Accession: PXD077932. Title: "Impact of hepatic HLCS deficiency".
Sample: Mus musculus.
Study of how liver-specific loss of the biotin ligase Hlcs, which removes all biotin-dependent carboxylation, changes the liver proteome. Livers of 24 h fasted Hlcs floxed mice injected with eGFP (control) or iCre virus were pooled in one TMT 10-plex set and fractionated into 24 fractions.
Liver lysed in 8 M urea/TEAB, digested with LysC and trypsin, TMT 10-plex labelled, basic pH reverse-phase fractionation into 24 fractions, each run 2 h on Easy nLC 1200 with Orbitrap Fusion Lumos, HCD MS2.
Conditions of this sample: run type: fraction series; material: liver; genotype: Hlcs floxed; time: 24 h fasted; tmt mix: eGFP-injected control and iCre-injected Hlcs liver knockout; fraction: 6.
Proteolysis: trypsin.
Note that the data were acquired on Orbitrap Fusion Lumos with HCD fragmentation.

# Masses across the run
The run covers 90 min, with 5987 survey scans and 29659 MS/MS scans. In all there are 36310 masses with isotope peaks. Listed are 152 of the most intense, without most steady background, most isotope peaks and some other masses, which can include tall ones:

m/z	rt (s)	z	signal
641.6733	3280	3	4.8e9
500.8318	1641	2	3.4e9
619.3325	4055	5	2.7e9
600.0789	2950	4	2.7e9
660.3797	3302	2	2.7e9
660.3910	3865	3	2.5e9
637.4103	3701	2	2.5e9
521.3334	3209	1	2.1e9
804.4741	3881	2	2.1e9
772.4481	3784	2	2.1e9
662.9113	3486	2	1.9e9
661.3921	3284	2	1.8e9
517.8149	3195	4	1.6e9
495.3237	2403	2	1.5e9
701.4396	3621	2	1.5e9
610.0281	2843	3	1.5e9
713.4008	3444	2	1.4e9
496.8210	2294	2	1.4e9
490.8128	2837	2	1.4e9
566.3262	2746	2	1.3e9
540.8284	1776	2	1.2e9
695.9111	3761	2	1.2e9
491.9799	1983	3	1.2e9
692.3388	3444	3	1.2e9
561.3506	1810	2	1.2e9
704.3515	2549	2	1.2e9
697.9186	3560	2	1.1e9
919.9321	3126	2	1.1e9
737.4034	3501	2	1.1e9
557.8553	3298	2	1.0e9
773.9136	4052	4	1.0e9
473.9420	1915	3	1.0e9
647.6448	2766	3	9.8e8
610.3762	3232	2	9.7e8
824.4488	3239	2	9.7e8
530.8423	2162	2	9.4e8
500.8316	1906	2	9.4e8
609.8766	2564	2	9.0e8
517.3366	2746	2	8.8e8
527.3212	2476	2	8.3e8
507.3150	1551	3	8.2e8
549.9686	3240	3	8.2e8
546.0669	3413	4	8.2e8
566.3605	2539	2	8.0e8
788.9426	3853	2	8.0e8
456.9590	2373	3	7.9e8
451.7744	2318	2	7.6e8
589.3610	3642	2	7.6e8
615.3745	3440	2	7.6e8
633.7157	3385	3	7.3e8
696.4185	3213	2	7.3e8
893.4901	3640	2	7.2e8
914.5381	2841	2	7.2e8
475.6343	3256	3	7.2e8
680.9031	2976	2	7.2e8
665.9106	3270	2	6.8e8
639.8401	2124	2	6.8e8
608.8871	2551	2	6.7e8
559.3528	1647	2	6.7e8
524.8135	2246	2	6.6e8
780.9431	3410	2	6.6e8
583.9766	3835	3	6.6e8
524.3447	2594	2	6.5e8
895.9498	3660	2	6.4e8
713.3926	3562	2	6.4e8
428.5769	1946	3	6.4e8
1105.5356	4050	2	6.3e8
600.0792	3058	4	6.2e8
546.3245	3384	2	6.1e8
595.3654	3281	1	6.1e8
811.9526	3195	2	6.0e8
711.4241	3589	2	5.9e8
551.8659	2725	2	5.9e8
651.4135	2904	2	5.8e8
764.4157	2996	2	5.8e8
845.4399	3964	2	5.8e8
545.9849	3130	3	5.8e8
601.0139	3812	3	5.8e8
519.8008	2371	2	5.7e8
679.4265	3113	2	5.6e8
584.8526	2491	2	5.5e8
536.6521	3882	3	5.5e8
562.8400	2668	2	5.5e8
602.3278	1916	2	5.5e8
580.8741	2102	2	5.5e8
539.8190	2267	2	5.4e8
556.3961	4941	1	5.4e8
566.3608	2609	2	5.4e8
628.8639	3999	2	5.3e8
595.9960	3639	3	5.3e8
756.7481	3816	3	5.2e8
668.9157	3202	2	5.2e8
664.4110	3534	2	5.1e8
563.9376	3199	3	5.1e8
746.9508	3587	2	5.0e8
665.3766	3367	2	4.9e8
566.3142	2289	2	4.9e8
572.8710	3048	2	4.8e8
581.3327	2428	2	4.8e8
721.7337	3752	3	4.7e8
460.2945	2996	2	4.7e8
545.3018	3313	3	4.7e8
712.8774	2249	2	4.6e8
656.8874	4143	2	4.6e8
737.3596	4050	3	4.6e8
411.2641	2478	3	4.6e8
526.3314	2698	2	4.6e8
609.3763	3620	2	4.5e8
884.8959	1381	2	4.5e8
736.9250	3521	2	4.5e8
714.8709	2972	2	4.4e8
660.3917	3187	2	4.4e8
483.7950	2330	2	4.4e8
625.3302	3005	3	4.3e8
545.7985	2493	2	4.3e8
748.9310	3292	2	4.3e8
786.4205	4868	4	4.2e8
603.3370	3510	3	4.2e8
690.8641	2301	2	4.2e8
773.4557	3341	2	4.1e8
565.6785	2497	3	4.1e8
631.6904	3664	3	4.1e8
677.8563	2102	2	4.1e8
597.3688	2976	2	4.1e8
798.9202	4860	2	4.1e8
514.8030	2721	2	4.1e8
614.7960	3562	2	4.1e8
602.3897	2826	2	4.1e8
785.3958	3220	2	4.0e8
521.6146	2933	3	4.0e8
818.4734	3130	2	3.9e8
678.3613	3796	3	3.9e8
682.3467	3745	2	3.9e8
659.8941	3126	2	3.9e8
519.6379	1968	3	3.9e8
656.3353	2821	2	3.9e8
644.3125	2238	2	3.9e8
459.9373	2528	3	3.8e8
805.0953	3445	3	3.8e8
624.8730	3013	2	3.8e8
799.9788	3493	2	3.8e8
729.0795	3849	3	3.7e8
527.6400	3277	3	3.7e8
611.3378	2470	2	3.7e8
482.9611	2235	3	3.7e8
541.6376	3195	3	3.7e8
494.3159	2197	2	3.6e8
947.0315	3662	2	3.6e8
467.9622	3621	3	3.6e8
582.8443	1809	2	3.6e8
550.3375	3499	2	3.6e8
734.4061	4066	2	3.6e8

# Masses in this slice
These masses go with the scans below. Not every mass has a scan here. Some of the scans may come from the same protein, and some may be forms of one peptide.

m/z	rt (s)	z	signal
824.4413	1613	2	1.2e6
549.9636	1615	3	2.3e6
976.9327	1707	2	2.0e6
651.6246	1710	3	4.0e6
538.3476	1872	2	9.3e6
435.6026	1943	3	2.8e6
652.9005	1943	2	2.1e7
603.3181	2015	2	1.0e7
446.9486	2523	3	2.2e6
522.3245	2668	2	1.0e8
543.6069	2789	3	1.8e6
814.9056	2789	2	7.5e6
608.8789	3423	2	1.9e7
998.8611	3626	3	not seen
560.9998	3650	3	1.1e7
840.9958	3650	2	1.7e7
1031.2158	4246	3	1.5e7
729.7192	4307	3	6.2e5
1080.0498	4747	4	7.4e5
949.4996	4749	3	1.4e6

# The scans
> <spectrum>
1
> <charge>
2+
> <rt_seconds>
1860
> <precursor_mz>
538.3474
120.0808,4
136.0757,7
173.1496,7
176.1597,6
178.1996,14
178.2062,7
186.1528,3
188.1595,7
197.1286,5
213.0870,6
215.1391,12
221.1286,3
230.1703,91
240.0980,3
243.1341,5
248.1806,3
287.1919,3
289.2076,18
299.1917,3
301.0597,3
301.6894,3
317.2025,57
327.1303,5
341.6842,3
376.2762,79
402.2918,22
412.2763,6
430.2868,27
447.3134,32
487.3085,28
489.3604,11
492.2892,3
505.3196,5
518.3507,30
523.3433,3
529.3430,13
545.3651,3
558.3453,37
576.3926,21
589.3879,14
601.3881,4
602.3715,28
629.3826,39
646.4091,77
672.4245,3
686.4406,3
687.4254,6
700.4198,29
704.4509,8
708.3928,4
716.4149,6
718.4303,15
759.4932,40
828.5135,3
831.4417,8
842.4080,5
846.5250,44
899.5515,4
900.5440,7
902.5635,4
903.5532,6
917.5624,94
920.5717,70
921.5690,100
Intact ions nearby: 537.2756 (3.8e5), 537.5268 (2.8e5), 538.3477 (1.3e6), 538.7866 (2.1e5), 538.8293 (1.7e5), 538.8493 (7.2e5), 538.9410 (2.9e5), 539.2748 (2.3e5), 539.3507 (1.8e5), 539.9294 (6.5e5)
Matched peaks: 376.2762 (y1), 447.3134 (y2), 518.3507 (y3), 589.3879 (y4), 646.4091 (y5), 759.4932 (y6), 317.2025 (b1), 430.2868 (b2), 487.3085 (b3), 558.3453 (b4), 629.3826 (b5), 700.4198 (b6), 412.2763 (b2-H2O), 289.2076 (a1), 402.2918 (a2), 601.3881 (a5), 672.4245 (a6), 529.3430 (precursor-H2O^2+), 230.1703 (intact tag)
Rank 1: (tmt)-SIGAAAK(tmt), 99%

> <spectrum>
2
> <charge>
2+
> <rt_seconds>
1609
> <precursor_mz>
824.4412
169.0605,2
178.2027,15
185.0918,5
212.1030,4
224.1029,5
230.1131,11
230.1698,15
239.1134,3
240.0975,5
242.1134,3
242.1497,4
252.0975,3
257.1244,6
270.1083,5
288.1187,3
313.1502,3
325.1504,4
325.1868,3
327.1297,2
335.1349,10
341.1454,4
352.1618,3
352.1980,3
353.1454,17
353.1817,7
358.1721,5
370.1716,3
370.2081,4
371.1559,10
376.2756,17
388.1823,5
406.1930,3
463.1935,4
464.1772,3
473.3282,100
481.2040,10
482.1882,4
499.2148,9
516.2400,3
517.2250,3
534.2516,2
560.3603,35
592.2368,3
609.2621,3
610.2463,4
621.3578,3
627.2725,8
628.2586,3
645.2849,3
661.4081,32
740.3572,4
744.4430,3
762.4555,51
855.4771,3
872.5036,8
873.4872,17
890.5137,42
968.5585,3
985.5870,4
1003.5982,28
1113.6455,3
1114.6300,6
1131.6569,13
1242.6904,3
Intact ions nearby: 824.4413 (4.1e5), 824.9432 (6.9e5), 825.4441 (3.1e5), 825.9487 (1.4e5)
Matched peaks: 376.2756 (y1), 473.3282 (y2), 560.3603 (y3), 661.4081 (y4), 762.4555 (y5), 890.5137 (y6), 1003.5982 (y7), 1131.6569 (y8), 288.1187 (b3), 517.2250 (b5), 645.2849 (b6), 744.4430 (y5-H2O), 872.5036 (y6-H2O), 873.4872 (y6-NH3), 985.5870 (y7-H2O), 1113.6455 (y8-H2O), 1114.6300 (y8-NH3), 1242.6904 (y9-NH3), 621.3578 (y9-H2O^2+), 169.0605 (b2-H2O), 270.1083 (b3-H2O), 371.1559 (b4-H2O), 499.2148 (b5-H2O), 627.2725 (b6-H2O), 628.2586 (b6-NH3), 740.3572 (b7-H2O), 185.0918 (int SP), 212.1030 (int TQ-H2O), 230.1131 (int TQ), 242.1497 (int QL), 257.1244 (int QQ), 358.1721 (int TQQ), 370.2081 (int QQL), 388.1823 (int GTTQ), 230.1698 (intact tag)
Rank 1: EGTTQQLQTTSPK(tmt), 99%

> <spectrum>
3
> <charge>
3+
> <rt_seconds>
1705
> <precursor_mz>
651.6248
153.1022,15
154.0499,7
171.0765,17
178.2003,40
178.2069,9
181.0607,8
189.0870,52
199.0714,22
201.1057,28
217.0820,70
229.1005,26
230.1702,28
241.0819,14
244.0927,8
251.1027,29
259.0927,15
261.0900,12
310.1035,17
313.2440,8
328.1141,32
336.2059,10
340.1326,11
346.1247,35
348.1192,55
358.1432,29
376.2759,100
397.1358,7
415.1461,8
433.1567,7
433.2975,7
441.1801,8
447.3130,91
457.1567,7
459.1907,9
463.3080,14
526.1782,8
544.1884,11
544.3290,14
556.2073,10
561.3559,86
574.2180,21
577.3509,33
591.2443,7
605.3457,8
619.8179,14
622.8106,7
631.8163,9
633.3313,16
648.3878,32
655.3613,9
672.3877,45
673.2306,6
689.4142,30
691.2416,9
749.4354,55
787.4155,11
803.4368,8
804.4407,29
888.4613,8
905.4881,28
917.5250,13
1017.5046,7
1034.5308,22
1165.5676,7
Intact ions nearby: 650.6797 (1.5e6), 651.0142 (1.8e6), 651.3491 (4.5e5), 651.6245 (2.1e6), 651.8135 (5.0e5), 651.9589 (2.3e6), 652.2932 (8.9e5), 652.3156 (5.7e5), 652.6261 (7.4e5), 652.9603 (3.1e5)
Matched peaks: 376.2759 (y1), 447.3130 (y2), 561.3559 (y3), 689.4142 (y4), 804.4407 (y5), 905.4881 (y6), 1034.5308 (y7), 1165.5676 (y8), 631.8163 (y9^2+), 217.0820 (b2), 346.1247 (b3), 433.1567 (b4), 691.2416 (b6), 544.3290 (y3-NH3), 672.3877 (y4-NH3), 787.4155 (y5-NH3), 888.4613 (y6-NH3), 1017.5046 (y7-NH3), 622.8106 (y9-H2O^2+), 199.0714 (b2-H2O), 328.1141 (b3-H2O), 415.1461 (b4-H2O), 544.1884 (b5-H2O), 673.2306 (b6-H2O), 189.0870 (a2), 201.1057 (int PM-CO), 229.1005 (int PM), 241.0819 (int EE-H2O), 244.0927 (int DQ), 259.0927 (int EE), 261.0900 (int ME), 340.1326 (int EPM-H2O), 358.1432 (int EPM), 459.1907 (int PMET), 574.2180 (int PMETD), 230.1702 (intact tag)
Rank 1: SEESEEPMETDQNAK(tmt), 99%

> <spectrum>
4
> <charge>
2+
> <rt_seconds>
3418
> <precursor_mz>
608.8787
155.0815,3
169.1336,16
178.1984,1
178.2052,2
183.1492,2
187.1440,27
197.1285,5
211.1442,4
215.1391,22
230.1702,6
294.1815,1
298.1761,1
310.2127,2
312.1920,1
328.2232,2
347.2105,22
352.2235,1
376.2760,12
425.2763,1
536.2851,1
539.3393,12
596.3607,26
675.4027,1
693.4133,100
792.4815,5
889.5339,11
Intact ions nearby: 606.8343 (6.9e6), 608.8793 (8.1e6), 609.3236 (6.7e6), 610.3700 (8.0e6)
Matched peaks: 376.2760 (y1), 539.3393 (y2), 596.3607 (y3), 693.4133 (y4), 347.2105 (y4^2+), 792.4815 (y5), 889.5339 (y6), 215.1391 (b2), 328.2232 (b3), 425.2763 (b4), 675.4027 (y4-H2O), 197.1285 (b2-H2O), 310.2127 (b3-H2O), 187.1440 (a2), 155.0815 (int PG), 183.1492 (int LP-CO), 211.1442 (int LP), 294.1815 (int PVP), 230.1702 (intact tag)
Rank 1: TLLPVPGYK(tmt), 99%

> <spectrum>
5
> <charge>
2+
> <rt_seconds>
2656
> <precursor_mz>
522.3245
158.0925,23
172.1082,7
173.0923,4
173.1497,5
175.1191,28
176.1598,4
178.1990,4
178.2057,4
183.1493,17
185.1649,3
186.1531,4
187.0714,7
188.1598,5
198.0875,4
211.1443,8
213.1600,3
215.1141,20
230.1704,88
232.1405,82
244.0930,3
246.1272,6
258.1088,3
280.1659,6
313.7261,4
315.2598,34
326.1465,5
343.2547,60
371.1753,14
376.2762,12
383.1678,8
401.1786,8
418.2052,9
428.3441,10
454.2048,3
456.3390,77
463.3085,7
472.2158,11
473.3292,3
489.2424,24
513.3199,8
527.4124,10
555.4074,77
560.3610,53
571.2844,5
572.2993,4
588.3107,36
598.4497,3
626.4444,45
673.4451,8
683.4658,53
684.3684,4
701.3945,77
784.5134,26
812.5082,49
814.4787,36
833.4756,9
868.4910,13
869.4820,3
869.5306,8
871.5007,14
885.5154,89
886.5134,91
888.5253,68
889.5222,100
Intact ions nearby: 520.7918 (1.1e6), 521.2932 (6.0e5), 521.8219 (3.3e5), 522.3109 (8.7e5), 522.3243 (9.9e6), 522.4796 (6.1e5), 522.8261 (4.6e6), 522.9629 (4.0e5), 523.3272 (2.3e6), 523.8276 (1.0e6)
Matched peaks: 175.1191 (y1), 232.1405 (y2), 418.2052 (y4), 489.2424 (y5), 588.3107 (y6), 701.3945 (y7), 343.2547 (b1), 456.3390 (b2), 555.4074 (b3), 626.4444 (b4), 683.4658 (b5), 812.5082 (b6), 869.5306 (b7), 158.0925 (y1-NH3), 215.1141 (y2-NH3), 401.1786 (y4-NH3), 472.2158 (y5-NH3), 571.2844 (y6-NH3), 684.3684 (y7-NH3), 315.2598 (a1), 428.3441 (a2), 527.4124 (a3), 598.4497 (a4), 784.5134 (a6), 513.3199 (precursor-H2O^2+), 185.1649 (int LV-CO), 187.0714 (int GE), 213.1600 (int LV), 244.0930 (int GEG), 258.1088 (int AGE), 230.1704 (intact tag)
Rank 1: (tmt)-LLVAGEGR, 99%

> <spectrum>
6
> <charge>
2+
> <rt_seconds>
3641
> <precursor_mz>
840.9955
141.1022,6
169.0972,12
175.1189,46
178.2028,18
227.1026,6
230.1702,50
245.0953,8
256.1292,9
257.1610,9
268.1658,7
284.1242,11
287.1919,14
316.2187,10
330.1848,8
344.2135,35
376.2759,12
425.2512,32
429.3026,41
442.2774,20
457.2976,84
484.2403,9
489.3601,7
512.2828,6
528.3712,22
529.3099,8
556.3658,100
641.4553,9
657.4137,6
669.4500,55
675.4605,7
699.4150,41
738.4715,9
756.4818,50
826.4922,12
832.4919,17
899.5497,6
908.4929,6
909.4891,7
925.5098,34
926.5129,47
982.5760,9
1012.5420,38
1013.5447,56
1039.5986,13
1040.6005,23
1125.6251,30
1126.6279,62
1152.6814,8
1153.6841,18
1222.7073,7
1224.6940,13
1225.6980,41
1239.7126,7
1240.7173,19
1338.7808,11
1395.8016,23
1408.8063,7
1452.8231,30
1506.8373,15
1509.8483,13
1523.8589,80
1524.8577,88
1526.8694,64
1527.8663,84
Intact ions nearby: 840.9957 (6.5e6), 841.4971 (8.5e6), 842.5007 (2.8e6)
Matched peaks: 175.1189 (y1), 442.2774 (y4), 529.3099 (y5), 699.4150 (y7), 925.5098 (y9), 1012.5420 (y10), 1125.6251 (y11), 1224.6940 (y12), 287.1919 (b1), 344.2135 (b2), 457.2976 (b3), 556.3658 (b4), 669.4500 (b5), 756.4818 (b6), 982.5760 (b8), 1039.5986 (b9), 1152.6814 (b10), 1239.7126 (b11), 257.1610 (y2-NH3), 425.2512 (y4-NH3), 512.2828 (y5-NH3), 738.4715 (b6-H2O), 316.2187 (a2), 429.3026 (a3), 528.3712 (a4), 641.4553 (a5), 141.1022 (int PA-CO), 169.0972 (int PA), 227.1026 (int PE), 256.1292 (int SPA), 268.1658 (int PAV), 284.1242 (int PEG), 484.2403 (int PEGLS), 230.1702 (intact tag)
Rank 1: (tmt)-GGLVISPEGLSPAVR, 99%

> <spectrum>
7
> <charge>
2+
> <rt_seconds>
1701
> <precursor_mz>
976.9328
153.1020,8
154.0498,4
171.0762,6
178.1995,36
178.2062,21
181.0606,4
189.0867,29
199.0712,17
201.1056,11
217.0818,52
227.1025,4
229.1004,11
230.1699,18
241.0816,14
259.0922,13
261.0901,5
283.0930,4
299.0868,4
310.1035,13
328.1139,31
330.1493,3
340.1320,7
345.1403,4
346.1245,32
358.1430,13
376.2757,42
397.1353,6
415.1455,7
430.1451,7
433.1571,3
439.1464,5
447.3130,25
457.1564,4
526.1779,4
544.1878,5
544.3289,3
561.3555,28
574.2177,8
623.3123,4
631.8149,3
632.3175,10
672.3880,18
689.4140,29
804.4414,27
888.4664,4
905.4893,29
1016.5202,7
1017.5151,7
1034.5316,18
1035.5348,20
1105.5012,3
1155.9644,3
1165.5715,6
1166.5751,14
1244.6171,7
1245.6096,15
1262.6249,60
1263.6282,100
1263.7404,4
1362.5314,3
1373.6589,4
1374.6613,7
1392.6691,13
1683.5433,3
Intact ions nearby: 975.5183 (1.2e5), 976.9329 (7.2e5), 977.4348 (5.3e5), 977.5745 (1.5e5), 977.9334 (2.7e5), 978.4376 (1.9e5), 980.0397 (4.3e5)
Same neutral mass as scan 3, at another charge and at about the same time. The peaks in common include that scan's y2, y3, y4, y5, y6, y7, y8 and y9^2+.
Matched peaks: 376.2757 (y1), 447.3130 (y2), 561.3555 (y3), 689.4140 (y4), 804.4414 (y5), 905.4893 (y6), 1034.5316 (y7), 1165.5715 (y8), 1262.6249 (y9), 631.8149 (y9^2+), 217.0818 (b2), 346.1245 (b3), 433.1571 (b4), 544.3289 (y3-NH3), 672.3880 (y4-NH3), 888.4664 (y6-NH3), 1016.5202 (y7-H2O), 1244.6171 (y9-H2O), 1373.6589 (y10-H2O), 199.0712 (b2-H2O), 328.1139 (b3-H2O), 415.1455 (b4-H2O), 544.1878 (b5-H2O), 189.0867 (a2), 201.1056 (int PM-CO), 227.1025 (int EP), 229.1004 (int PM), 241.0816 (int EE-H2O), 259.0922 (int EE), 261.0901 (int ME), 340.1320 (int EPM-H2O), 345.1403 (int TDQ), 358.1430 (int EPM), 574.2177 (int PMETD), 230.1699 (intact tag), 1017.5151 (y7-H2O isotope), 1035.5348 (y7 isotope)
Rank 1: SEESEEPMETDQNAK(tmt), 99%

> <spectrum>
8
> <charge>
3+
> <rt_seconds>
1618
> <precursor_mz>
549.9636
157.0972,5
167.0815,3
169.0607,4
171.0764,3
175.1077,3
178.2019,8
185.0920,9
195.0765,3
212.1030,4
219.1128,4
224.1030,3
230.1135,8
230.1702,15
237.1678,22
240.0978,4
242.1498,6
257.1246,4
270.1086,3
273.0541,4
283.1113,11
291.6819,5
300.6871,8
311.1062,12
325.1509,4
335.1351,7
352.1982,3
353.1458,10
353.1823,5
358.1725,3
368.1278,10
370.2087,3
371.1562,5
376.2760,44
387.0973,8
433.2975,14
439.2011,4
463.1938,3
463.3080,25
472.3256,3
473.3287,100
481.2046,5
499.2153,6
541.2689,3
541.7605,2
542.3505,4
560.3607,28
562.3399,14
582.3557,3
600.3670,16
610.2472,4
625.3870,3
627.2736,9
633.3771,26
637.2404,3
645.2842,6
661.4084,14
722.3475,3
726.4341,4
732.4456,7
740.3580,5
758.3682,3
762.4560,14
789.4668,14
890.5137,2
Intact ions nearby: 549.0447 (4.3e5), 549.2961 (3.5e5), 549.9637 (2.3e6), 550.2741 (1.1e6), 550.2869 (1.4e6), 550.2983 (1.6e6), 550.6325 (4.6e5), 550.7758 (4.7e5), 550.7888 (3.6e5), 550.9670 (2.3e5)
The same neutral mass as scan 2, in a different charge state and at about the same time. The peaks in common include scan 2's b6, y1, y2, y3, y4, y5 and y6.
Matched peaks: 376.2760 (y1), 473.3287 (y2), 237.1678 (y2^2+), 560.3607 (y3), 661.4084 (y4), 762.4560 (y5), 890.5137 (y6), 645.2842 (b6), 758.3682 (b7), 542.3505 (y3-H2O), 169.0607 (b2-H2O), 270.1086 (b3-H2O), 371.1562 (b4-H2O), 499.2153 (b5-H2O), 627.2736 (b6-H2O), 740.3580 (b7-H2O), 157.0972 (int SP-CO), 167.0815 (int SP-H2O), 185.0920 (int SP), 212.1030 (int TQ-H2O), 230.1135 (int TQ), 242.1498 (int QL), 257.1246 (int QQ), 358.1725 (int TQQ), 370.2087 (int QQL), 230.1702 (intact tag)
Rank 1: EGTTQQLQTTSPK(tmt), 99%

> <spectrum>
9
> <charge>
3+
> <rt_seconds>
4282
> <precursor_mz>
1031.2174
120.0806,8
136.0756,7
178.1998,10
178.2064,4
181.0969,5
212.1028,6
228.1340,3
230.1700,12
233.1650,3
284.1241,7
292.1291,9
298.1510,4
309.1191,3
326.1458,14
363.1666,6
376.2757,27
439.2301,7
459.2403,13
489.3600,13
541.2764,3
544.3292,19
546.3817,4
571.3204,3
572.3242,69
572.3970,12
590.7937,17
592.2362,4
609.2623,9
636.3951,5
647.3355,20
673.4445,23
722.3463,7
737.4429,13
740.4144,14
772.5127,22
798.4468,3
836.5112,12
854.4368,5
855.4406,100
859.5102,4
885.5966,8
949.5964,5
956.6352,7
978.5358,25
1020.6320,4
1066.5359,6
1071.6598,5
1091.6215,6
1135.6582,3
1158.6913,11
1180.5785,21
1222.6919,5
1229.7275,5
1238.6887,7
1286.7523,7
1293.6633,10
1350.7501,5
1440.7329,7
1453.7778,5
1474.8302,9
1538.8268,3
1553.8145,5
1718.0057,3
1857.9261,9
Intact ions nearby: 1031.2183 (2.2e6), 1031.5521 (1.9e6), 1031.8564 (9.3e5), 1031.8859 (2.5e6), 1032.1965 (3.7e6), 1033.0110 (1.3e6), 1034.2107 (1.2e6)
Matched peaks: 376.2757 (y1), 489.3600 (y2), 636.3951 (y3), 737.4429 (y4), 836.5112 (y5), 949.5964 (y6), 1020.6320 (y7), 1135.6582 (y8), 1222.6919 (y9), 1350.7501 (y11), 1538.8268 (y13), 459.2403 (b3), 572.3242 (b4), 740.4144 (b6), 855.4406 (b7), 1066.5359 (b9), 1180.5785 (b10), 1293.6633 (b11), 1440.7329 (b12), 1553.8145 (b13), 572.3970 (y3-CH4SO), 673.4445 (y4-CH4SO), 772.5127 (y5-CH4SO), 885.5966 (y6-CH4SO), 956.6352 (y7-CH4SO), 1071.6598 (y8-CH4SO), 1158.6913 (y9-CH4SO), 1229.7275 (y10-CH4SO), 1286.7523 (y11-CH4SO), 1474.8302 (y13-CH4SO), 544.3292 (a4), 212.1028 (int PN), 228.1340 (int NI), 284.1241 (int PAD), 326.1458 (int PNN), 439.2301 (int PNNI), 609.2623 (int PADPNN), 120.0806 (F immonium), 230.1700 (intact tag)
Rank 1: (tmt)-DGGIPADPNNIFLSTGASDAIVTM(ox)LK(tmt), 99%

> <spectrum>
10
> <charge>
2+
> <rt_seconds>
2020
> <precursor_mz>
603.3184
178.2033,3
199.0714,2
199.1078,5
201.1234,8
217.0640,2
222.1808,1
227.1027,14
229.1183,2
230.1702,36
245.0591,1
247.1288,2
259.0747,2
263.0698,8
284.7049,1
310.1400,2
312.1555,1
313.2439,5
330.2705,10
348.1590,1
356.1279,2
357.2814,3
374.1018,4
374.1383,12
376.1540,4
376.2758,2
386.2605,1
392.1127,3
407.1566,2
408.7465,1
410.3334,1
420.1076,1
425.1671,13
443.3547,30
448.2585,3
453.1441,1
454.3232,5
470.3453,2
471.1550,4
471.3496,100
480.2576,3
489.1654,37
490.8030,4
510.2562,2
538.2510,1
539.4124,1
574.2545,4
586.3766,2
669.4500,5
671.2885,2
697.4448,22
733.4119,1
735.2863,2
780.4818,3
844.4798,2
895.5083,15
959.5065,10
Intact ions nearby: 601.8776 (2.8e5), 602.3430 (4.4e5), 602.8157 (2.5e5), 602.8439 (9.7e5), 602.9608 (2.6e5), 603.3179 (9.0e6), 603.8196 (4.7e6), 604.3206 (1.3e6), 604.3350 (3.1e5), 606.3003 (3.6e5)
Matched peaks: 247.1288 (y2), 735.2863 (y6), 471.3496 (b2), 697.4448 (b4), 844.4798 (b5), 959.5065 (b6), 480.2576 (b6^2+), 229.1183 (y2-H2O), 671.2885 (y6-CH4SO), 454.3232 (b2-NH3), 780.4818 (b5-CH4SO), 895.5083 (b6-CH4SO), 330.2705 (a1), 443.3547 (a2), 669.4500 (a4), 199.1078 (int PE-CO), 227.1027 (int PE), 263.0698 (int M(ox)D), 356.1279 (int PEM(ox)-H2O), 374.1018 (int EM(ox)D-H2O), 374.1383 (int PEM(ox)), 376.1540 (int M(ox)DI), 392.1127 (int EM(ox)D), 489.1654 (int PEM(ox)D), 230.1702 (intact tag)
Rank 1: K(tmt)LPEM(ox)DID, 30%

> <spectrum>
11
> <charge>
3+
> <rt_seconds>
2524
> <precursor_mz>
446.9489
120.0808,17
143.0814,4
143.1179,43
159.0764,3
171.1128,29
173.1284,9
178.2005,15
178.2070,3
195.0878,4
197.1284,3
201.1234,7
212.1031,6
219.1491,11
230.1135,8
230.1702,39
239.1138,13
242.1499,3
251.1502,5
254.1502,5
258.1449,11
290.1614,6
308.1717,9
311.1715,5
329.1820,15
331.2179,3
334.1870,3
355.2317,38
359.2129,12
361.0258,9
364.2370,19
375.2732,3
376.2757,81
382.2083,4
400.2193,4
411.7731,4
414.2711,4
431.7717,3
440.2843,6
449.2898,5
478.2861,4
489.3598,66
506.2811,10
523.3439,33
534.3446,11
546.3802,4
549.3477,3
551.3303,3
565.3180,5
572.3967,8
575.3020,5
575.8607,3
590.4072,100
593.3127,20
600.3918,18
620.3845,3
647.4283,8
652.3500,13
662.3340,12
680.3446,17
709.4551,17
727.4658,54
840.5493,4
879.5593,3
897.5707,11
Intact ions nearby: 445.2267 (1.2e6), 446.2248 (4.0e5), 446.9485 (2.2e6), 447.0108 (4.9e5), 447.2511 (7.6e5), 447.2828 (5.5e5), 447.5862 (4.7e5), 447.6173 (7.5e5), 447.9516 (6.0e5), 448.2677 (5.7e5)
Matched peaks: 376.2757 (y1), 489.3598 (y2), 590.4072 (y3), 727.4658 (y4), 364.2370 (y4^2+), 840.5493 (y5), 897.5707 (y6), 449.2898 (y6^2+), 549.3477 (y8^2+), 620.3845 (y10^2+), 171.1128 (b2), 242.1499 (b3), 329.1820 (b4), 572.3967 (y3-H2O), 709.4551 (y4-H2O), 355.2317 (y4-H2O^2+), 411.7731 (y5-H2O^2+), 879.5593 (y6-H2O), 440.2843 (y6-H2O^2+), 575.8607 (y9-H2O^2+), 311.1715 (b4-H2O), 143.1179 (a2), 143.0814 (int AA), 159.0764 (int AS), 173.1284 (int SL-CO), 201.1234 (int SL), 212.1031 (int AAS-H2O), 230.1135 (int AAS), 239.1138 (int HT), 251.1502 (int IH), 258.1449 (int SLG), 308.1717 (int GIH), 230.1702 (intact tag)
Rank 1: VAASLGIHTIK(tmt), 99%

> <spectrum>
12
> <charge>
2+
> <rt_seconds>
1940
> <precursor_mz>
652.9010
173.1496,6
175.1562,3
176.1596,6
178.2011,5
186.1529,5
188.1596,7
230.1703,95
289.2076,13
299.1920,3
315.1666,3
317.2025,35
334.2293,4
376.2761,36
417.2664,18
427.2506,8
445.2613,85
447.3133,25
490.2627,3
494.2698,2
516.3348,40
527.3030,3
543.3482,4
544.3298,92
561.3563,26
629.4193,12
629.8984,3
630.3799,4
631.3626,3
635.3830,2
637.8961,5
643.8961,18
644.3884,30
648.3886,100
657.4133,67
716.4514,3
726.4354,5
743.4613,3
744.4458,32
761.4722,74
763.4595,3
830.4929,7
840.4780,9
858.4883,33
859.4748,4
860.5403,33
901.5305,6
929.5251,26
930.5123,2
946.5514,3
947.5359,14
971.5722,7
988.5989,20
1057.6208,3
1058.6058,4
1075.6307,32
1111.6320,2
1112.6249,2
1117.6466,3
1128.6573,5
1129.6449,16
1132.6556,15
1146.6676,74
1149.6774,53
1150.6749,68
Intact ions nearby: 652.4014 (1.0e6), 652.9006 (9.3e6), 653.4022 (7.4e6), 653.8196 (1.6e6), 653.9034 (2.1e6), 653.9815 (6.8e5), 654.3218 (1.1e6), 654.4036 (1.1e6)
Matched peaks: 376.2761 (y1), 447.3133 (y2), 561.3563 (y3), 648.3886 (y4), 761.4722 (y5), 860.5403 (y6), 988.5989 (y7), 317.2025 (b1), 445.2613 (b2), 544.3298 (b3), 657.4133 (b4), 744.4458 (b5), 858.4883 (b6), 929.5251 (b7), 543.3482 (y3-H2O), 630.3799 (y4-H2O), 631.3626 (y4-NH3), 743.4613 (y5-H2O), 971.5722 (y7-NH3), 427.2506 (b2-H2O), 527.3030 (b3-NH3), 726.4354 (b5-H2O), 840.4780 (b6-H2O), 289.2076 (a1), 417.2664 (a2), 516.3348 (a3), 629.4193 (a4), 716.4514 (a5), 830.4929 (a6), 901.5305 (a7), 643.8961 (precursor-H2O^2+), 644.3884 (precursor-NH3^2+), 315.1666 (int ISN), 230.1703 (intact tag)
Rank 1: (tmt)-SQVISNAK(tmt), 99%

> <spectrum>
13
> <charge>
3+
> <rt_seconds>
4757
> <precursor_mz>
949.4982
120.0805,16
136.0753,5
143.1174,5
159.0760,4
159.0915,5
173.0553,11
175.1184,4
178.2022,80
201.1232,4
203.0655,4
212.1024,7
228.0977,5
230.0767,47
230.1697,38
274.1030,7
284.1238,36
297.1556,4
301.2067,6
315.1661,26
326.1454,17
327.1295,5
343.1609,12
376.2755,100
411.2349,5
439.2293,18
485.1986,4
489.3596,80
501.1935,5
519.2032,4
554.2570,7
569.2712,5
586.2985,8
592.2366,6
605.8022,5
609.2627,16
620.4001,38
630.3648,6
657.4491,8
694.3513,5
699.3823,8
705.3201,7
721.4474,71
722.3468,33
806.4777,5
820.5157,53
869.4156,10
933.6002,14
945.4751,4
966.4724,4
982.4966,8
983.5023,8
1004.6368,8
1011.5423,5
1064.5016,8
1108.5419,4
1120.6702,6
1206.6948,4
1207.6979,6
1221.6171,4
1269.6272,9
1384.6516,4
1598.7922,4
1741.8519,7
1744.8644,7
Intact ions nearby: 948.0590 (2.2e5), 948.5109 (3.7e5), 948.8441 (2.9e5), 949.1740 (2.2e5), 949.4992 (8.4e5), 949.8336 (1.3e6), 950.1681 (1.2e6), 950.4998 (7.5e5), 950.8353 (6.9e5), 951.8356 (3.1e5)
Matched peaks: 376.2755 (y1), 489.3596 (y2), 620.4001 (y3), 721.4474 (y4), 820.5157 (y5), 933.6002 (y6), 1004.6368 (y7), 1206.6948 (y9), 173.0553 (b2), 230.0767 (b3), 343.1609 (b4), 1064.5016 (b11), 630.3648 (y10-H2O^2+), 705.3201 (b8-H2O), 315.1661 (a4), 159.0760 (int TG), 201.1232 (int LS), 203.0655 (int SD), 212.1024 (int PN), 274.1030 (int ASD), 284.1238 (int PAD), 326.1454 (int PNN), 327.1295 (int DPN), 439.2293 (int PNNI), 586.2985 (int PNNIF), 609.2627 (int PADPNN), 699.3823 (int PNNIFL), 120.0805 (F immonium), 230.1697 (intact tag), 1207.6979 (y9 isotope)
Rank 1: DGGIPADPNNIFLSTGASDAIVTMLK(tmt), 90%

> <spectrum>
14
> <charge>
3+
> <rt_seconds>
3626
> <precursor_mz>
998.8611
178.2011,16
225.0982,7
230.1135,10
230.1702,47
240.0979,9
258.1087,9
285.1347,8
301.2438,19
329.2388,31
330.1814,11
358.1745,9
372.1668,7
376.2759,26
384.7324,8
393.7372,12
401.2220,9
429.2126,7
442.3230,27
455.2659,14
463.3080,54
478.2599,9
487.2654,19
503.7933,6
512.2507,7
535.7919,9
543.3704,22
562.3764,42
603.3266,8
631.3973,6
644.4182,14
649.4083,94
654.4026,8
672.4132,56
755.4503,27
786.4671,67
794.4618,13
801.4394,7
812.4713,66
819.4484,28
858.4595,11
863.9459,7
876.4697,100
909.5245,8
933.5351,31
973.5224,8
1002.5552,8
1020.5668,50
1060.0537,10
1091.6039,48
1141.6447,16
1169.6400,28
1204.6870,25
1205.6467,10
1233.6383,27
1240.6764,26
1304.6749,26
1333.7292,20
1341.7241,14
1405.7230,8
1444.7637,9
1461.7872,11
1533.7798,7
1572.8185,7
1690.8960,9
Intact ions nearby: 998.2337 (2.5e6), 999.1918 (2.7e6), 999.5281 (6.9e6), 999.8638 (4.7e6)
Matched peaks: 376.2759 (y1), 463.3080 (y2), 562.3764 (y3), 649.4083 (y4), 786.4671 (y5), 393.7372 (y5^2+), 933.5351 (y6), 1020.5668 (y7), 1091.6039 (y8), 1204.6870 (y9), 1333.7292 (y10), 1461.7872 (y11), 1690.8960 (y13), 1060.0537 (y17^2+), 329.2388 (b1), 442.3230 (b2), 543.3704 (b3), 672.4132 (b4), 819.4484 (b5), 876.4697 (b6), 973.5224 (b7), 1233.6383 (b9), 1304.6749 (b10), 1405.7230 (b11), 1533.7798 (b12), 631.3973 (y4-H2O), 384.7324 (y5-H2O^2+), 1002.5552 (y7-H2O), 1444.7637 (y11-NH3), 1572.8185 (y12-NH3), 654.4026 (b4-H2O), 755.4503 (b5-CH4SO), 801.4394 (b5-H2O), 812.4713 (b6-CH4SO), 858.4595 (b6-H2O), 909.5245 (b7-CH4SO), 1169.6400 (b9-CH4SO), 1240.6764 (b10-CH4SO), 1341.7241 (b11-CH4SO), 301.2438 (a1), 644.4182 (a4), 1205.6467 (a9), 225.0982 (int HS), 230.1135 (int TQ), 240.0979 (int QE-H2O), 258.1087 (int QE), 285.1347 (int FH), 358.1745 (int PPY), 372.1668 (int SFH), 429.2126 (int PPYA), 230.1702 (intact tag)
Rank 1: (tmt)-VLTEM(ox)GPPYATQQELASFHSVSK(tmt), 99%

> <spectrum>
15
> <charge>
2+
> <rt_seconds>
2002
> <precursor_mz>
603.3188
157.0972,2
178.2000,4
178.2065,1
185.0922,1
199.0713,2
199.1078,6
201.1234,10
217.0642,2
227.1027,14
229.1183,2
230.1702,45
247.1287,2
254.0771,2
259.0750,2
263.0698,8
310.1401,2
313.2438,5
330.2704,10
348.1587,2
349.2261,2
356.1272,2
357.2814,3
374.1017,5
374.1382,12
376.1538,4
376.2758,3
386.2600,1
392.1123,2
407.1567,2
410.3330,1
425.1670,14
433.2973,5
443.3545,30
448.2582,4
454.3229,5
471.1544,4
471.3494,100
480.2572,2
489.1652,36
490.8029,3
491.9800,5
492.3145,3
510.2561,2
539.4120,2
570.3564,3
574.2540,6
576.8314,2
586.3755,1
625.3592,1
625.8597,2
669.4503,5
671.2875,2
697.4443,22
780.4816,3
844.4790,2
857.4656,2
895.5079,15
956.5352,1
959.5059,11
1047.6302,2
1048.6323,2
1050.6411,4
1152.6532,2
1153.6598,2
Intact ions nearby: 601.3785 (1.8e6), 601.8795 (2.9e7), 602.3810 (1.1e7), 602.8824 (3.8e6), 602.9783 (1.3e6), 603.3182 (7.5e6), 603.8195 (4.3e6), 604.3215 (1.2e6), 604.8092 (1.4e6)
Matched peaks: 247.1287 (y2), 471.3494 (b2), 697.4443 (b4), 349.2261 (b4^2+), 844.4790 (b5), 959.5059 (b6), 480.2572 (b6^2+), 229.1183 (y2-H2O), 671.2875 (y6-CH4SO), 454.3229 (b2-NH3), 780.4816 (b5-CH4SO), 895.5079 (b6-CH4SO), 330.2704 (a1), 443.3545 (a2), 669.4503 (a4), 199.1078 (int PE-CO), 227.1027 (int PE), 263.0698 (int M(ox)D), 356.1272 (int PEM(ox)-H2O), 374.1017 (int EM(ox)D-H2O), 374.1382 (int PEM(ox)), 376.1538 (int M(ox)DI), 392.1123 (int EM(ox)D), 489.1652 (int PEM(ox)D), 230.1702 (intact tag)
Rank 1: K(tmt)LPEM(ox)DID, 25%

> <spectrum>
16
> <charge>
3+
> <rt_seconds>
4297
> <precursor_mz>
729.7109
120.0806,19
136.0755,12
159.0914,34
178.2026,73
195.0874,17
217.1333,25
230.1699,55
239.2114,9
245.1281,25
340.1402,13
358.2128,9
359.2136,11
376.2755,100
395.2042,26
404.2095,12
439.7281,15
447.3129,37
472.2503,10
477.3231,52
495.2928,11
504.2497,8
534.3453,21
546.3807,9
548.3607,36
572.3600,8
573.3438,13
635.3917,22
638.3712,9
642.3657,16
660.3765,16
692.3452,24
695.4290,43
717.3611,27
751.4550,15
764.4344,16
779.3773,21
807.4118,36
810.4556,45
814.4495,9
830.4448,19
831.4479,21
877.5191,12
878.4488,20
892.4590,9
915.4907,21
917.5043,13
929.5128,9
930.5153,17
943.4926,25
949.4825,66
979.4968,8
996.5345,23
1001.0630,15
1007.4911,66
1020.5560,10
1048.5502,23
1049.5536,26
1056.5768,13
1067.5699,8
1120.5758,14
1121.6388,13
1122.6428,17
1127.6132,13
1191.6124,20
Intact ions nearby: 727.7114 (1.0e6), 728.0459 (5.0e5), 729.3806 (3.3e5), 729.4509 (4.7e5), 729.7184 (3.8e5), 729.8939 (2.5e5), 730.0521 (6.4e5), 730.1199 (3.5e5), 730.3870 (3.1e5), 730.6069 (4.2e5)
Matched peaks: 376.2755 (y1), 477.3231 (y2), 548.3607 (y3), 695.4290 (y4), 810.4556 (y5), 996.5345 (y6), 1067.5699 (y7), 573.3438 (b3), 660.3765 (b4), 807.4118 (b5), 878.4488 (b6), 1007.4911 (b7), 1120.5758 (b8), 1191.6124 (b9), 1049.5536 (y7-H2O), 642.3657 (b4-H2O), 814.4495 (b6-CH4SO), 943.4926 (b7-CH4SO), 1056.5768 (b8-CH4SO), 1127.6132 (b9-CH4SO), 979.4968 (a7), 120.0806 (F immonium), 159.0914 (W immonium), 230.1699 (intact tag)
Rank 1: (tmt)-LTESM(ox)AELAWDFATK(tmt), 90%

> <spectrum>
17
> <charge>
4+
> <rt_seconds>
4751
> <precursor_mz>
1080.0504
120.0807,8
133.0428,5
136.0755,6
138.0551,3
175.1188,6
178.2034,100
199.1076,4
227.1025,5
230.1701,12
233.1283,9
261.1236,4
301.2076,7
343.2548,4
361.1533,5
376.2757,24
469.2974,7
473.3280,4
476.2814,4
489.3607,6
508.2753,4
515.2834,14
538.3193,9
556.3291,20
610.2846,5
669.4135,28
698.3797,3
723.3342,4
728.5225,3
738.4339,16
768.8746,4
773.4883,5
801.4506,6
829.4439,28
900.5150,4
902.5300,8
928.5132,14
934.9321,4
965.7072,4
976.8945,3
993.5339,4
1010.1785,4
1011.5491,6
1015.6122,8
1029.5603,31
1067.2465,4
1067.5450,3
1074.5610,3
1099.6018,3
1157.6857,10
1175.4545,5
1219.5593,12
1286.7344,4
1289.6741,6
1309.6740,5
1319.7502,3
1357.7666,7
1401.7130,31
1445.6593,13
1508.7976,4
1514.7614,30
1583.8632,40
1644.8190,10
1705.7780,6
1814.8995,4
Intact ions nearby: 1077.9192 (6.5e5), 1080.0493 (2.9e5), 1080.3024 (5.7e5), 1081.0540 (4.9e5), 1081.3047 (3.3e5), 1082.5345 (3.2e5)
Matched peaks: 175.1188 (y1), 476.2814 (y4), 773.4883 (y7), 902.5300 (y8), 1015.6122 (y9), 1157.6857 (y11), 1286.7344 (y12), 1357.7666 (y13), 1583.8632 (y15), 1309.6740 (y21^2+), 1401.7130 (y23^2+), 1514.7614 (y25^2+), 1010.1785 (y25^3+), 1644.8190 (y27^2+), 301.2076 (b1), 469.2974 (b3), 556.3291 (b4), 669.4135 (b5), 829.4439 (b6), 928.5132 (b7), 1029.5603 (b8), 1289.6741 (b10), 538.3193 (b4-H2O), 1011.5491 (b8-H2O), 801.4506 (a6), 900.5150 (a7), 199.1076 (int TP), 227.1025 (int PE), 233.1283 (int PY-CO), 261.1236 (int PY), 361.1533 (int SLC(cam)), 133.0428 (C(cam) immonium), 136.0755 (Y immonium), 230.1701 (intact tag)
Rank 1: (tmt)-APASLC(cam)VTPYPEPSEC(cam)SWK(tmt)DPEAEAALELALSITR, 99%

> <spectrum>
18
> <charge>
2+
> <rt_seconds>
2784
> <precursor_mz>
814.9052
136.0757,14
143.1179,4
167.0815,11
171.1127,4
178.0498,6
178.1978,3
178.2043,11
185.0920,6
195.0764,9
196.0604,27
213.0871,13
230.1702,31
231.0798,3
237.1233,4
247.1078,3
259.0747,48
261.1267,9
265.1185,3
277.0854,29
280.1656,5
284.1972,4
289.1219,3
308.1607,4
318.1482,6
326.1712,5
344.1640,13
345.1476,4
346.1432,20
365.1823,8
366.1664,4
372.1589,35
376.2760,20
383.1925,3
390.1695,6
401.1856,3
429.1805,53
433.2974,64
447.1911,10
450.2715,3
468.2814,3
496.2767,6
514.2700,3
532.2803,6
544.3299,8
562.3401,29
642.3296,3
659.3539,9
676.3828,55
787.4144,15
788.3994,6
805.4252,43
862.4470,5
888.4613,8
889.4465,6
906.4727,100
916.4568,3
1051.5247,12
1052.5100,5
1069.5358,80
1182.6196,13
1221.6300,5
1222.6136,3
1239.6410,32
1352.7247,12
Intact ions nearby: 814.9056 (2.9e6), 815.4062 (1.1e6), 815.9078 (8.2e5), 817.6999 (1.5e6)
Matched peaks: 376.2760 (y1), 433.2974 (y2), 562.3401 (y3), 676.3828 (y4), 805.4252 (y5), 906.4727 (y6), 1069.5358 (y7), 1182.6196 (y8), 1239.6410 (y9), 1352.7247 (y10), 277.0854 (b2), 390.1695 (b3), 447.1911 (b4), 544.3299 (y3-H2O), 659.3539 (y4-NH3), 787.4144 (y5-H2O), 788.3994 (y5-NH3), 888.4613 (y6-H2O), 889.4465 (y6-NH3), 1051.5247 (y7-H2O), 1052.5100 (y7-NH3), 1221.6300 (y9-H2O), 1222.6136 (y9-NH3), 213.0871 (b2-CH4SO), 259.0747 (b2-H2O), 326.1712 (b3-CH4SO), 372.1589 (b3-H2O), 383.1925 (b4-CH4SO), 429.1805 (b4-H2O), 496.2767 (b5-CH4SO), 143.1179 (int LG-CO), 171.1127 (int LG), 237.1233 (int YT-CO), 247.1078 (int YT-H2O), 261.1267 (int M(ox)L), 265.1185 (int YT), 284.1972 (int LGL), 318.1482 (int M(ox)LG), 136.0757 (Y immonium), 230.1702 (intact tag)
Rank 1: EM(ox)LGLYTENEGK(tmt), 99%

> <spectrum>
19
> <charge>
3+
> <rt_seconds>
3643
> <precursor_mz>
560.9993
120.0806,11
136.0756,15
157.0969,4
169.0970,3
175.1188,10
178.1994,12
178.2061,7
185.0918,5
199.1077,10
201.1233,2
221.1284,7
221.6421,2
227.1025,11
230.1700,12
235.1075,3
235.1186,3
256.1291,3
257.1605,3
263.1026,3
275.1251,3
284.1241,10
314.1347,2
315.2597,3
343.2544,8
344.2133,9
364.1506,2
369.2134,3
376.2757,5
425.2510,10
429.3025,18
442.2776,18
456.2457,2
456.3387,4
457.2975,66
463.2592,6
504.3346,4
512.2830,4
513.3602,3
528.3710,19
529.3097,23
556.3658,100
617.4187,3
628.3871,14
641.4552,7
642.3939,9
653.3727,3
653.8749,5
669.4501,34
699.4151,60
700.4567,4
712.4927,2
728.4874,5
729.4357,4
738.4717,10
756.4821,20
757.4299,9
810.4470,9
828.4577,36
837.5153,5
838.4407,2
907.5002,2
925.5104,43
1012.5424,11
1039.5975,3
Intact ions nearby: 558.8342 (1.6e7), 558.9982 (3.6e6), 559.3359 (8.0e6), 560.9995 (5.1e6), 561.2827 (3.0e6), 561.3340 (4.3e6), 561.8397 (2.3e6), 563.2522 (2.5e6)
The same neutral mass as scan 6, in a different charge state and at about the same time. Shared peaks include that scan's b6, b9, y1, y4, y5, y7, y9 and y10.
Matched peaks: 175.1188 (y1), 442.2776 (y4), 221.6421 (y4^2+), 529.3097 (y5), 642.3939 (y6), 699.4151 (y7), 828.4577 (y8), 925.5104 (y9), 463.2592 (y9^2+), 1012.5424 (y10), 344.2133 (b2), 457.2975 (b3), 556.3658 (b4), 669.4501 (b5), 756.4821 (b6), 1039.5975 (b9), 257.1605 (y2-NH3), 425.2510 (y4-NH3), 512.2830 (y5-NH3), 810.4470 (y8-H2O), 907.5002 (y9-H2O), 738.4717 (b6-H2O), 429.3025 (a3), 528.3710 (a4), 641.4552 (a5), 728.4874 (a6), 157.0969 (int SP-CO), 169.0970 (int PA), 185.0918 (int SP), 199.1077 (int PE-CO), 201.1233 (int IS), 227.1025 (int PE), 256.1291 (int SPA), 284.1241 (int PEG), 314.1347 (int SPE), 369.2134 (int LSPA), 230.1700 (intact tag)
Rank 1: (tmt)-GGLVISPEGLSPAVR, 99%

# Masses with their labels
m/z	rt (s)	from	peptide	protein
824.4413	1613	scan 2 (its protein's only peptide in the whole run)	EGTTQQLQTTSPK(tmt)	Rbm26 (rests on one peptide)
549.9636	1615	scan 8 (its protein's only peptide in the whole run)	EGTTQQLQTTSPK(tmt)	Rbm26 (rests on one peptide)
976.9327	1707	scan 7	SEESEEPMETDQNAK(tmt)	Hspa4
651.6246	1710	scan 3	SEESEEPMETDQNAK(tmt)	Hspa4
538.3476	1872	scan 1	(tmt)-SIGAAAK(tmt)	Hspa4
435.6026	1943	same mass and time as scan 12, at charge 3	(tmt)-SQVISNAK(tmt)	Hspa4
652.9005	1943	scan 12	(tmt)-SQVISNAK(tmt)	Hspa4
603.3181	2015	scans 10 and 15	K(tmt)LPEM(ox)DID (only a guess)	Hspa4, if the peptide is right
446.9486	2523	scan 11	VAASLGIHTIK(tmt)	Acad10
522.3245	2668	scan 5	(tmt)-LLVAGEGR	Gpt
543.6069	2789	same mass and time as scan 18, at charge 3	EM(ox)LGLYTENEGK(tmt)	a variant or close relative of Hspa4
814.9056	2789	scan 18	EM(ox)LGLYTENEGK(tmt)	a variant or close relative of Hspa4
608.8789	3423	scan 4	TLLPVPGYK(tmt)	Vars1
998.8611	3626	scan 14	(tmt)-VLTEM(ox)GPPYATQQELASFHSVSK(tmt)	Gpt
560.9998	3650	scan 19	(tmt)-GGLVISPEGLSPAVR	Acad10
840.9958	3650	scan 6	(tmt)-GGLVISPEGLSPAVR	Acad10
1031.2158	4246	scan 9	(tmt)-DGGIPADPNNIFLSTGASDAIVTM(ox)LK(tmt)	Gpt
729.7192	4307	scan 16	(tmt)-LTESM(ox)AELAWDFATK(tmt)	Acad10
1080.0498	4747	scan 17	(tmt)-APASLC(cam)VTPYPEPSEC(cam)SWK(tmt)DPEAEAALELALSITR	Vars1
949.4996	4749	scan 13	DGGIPADPNNIFLSTGASDAIVTMLK(tmt)	Gpt

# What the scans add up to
- Scans 1, 3, 7, 12 and 18: 4 peptides of Heat shock 70 kDa protein 4 (Hspa4, Q61316) or of its close relatives. Scans 10 and 15 may belong here too.
- Scans 4 and 17: 2 peptides of Valine--tRNA ligase (Vars1, Q9Z1Q9). These scans cover residues 498-506 and 1081-1115 of its 1263 residues.
- Scans 5, 9, 13 and 14: 3 peptides of Alanine aminotransferase 1 (Gpt, Q8QZR5). These scans cover residues 144-177 and 292-314 of its 496 residues.
- Scans 6, 11, 16 and 19: 3 peptides of Acyl-CoA dehydrogenase family member 10 (Acad10, Q8K370). These scans cover residues 220-230, 585-599 and 650-664 of its 1069 residues.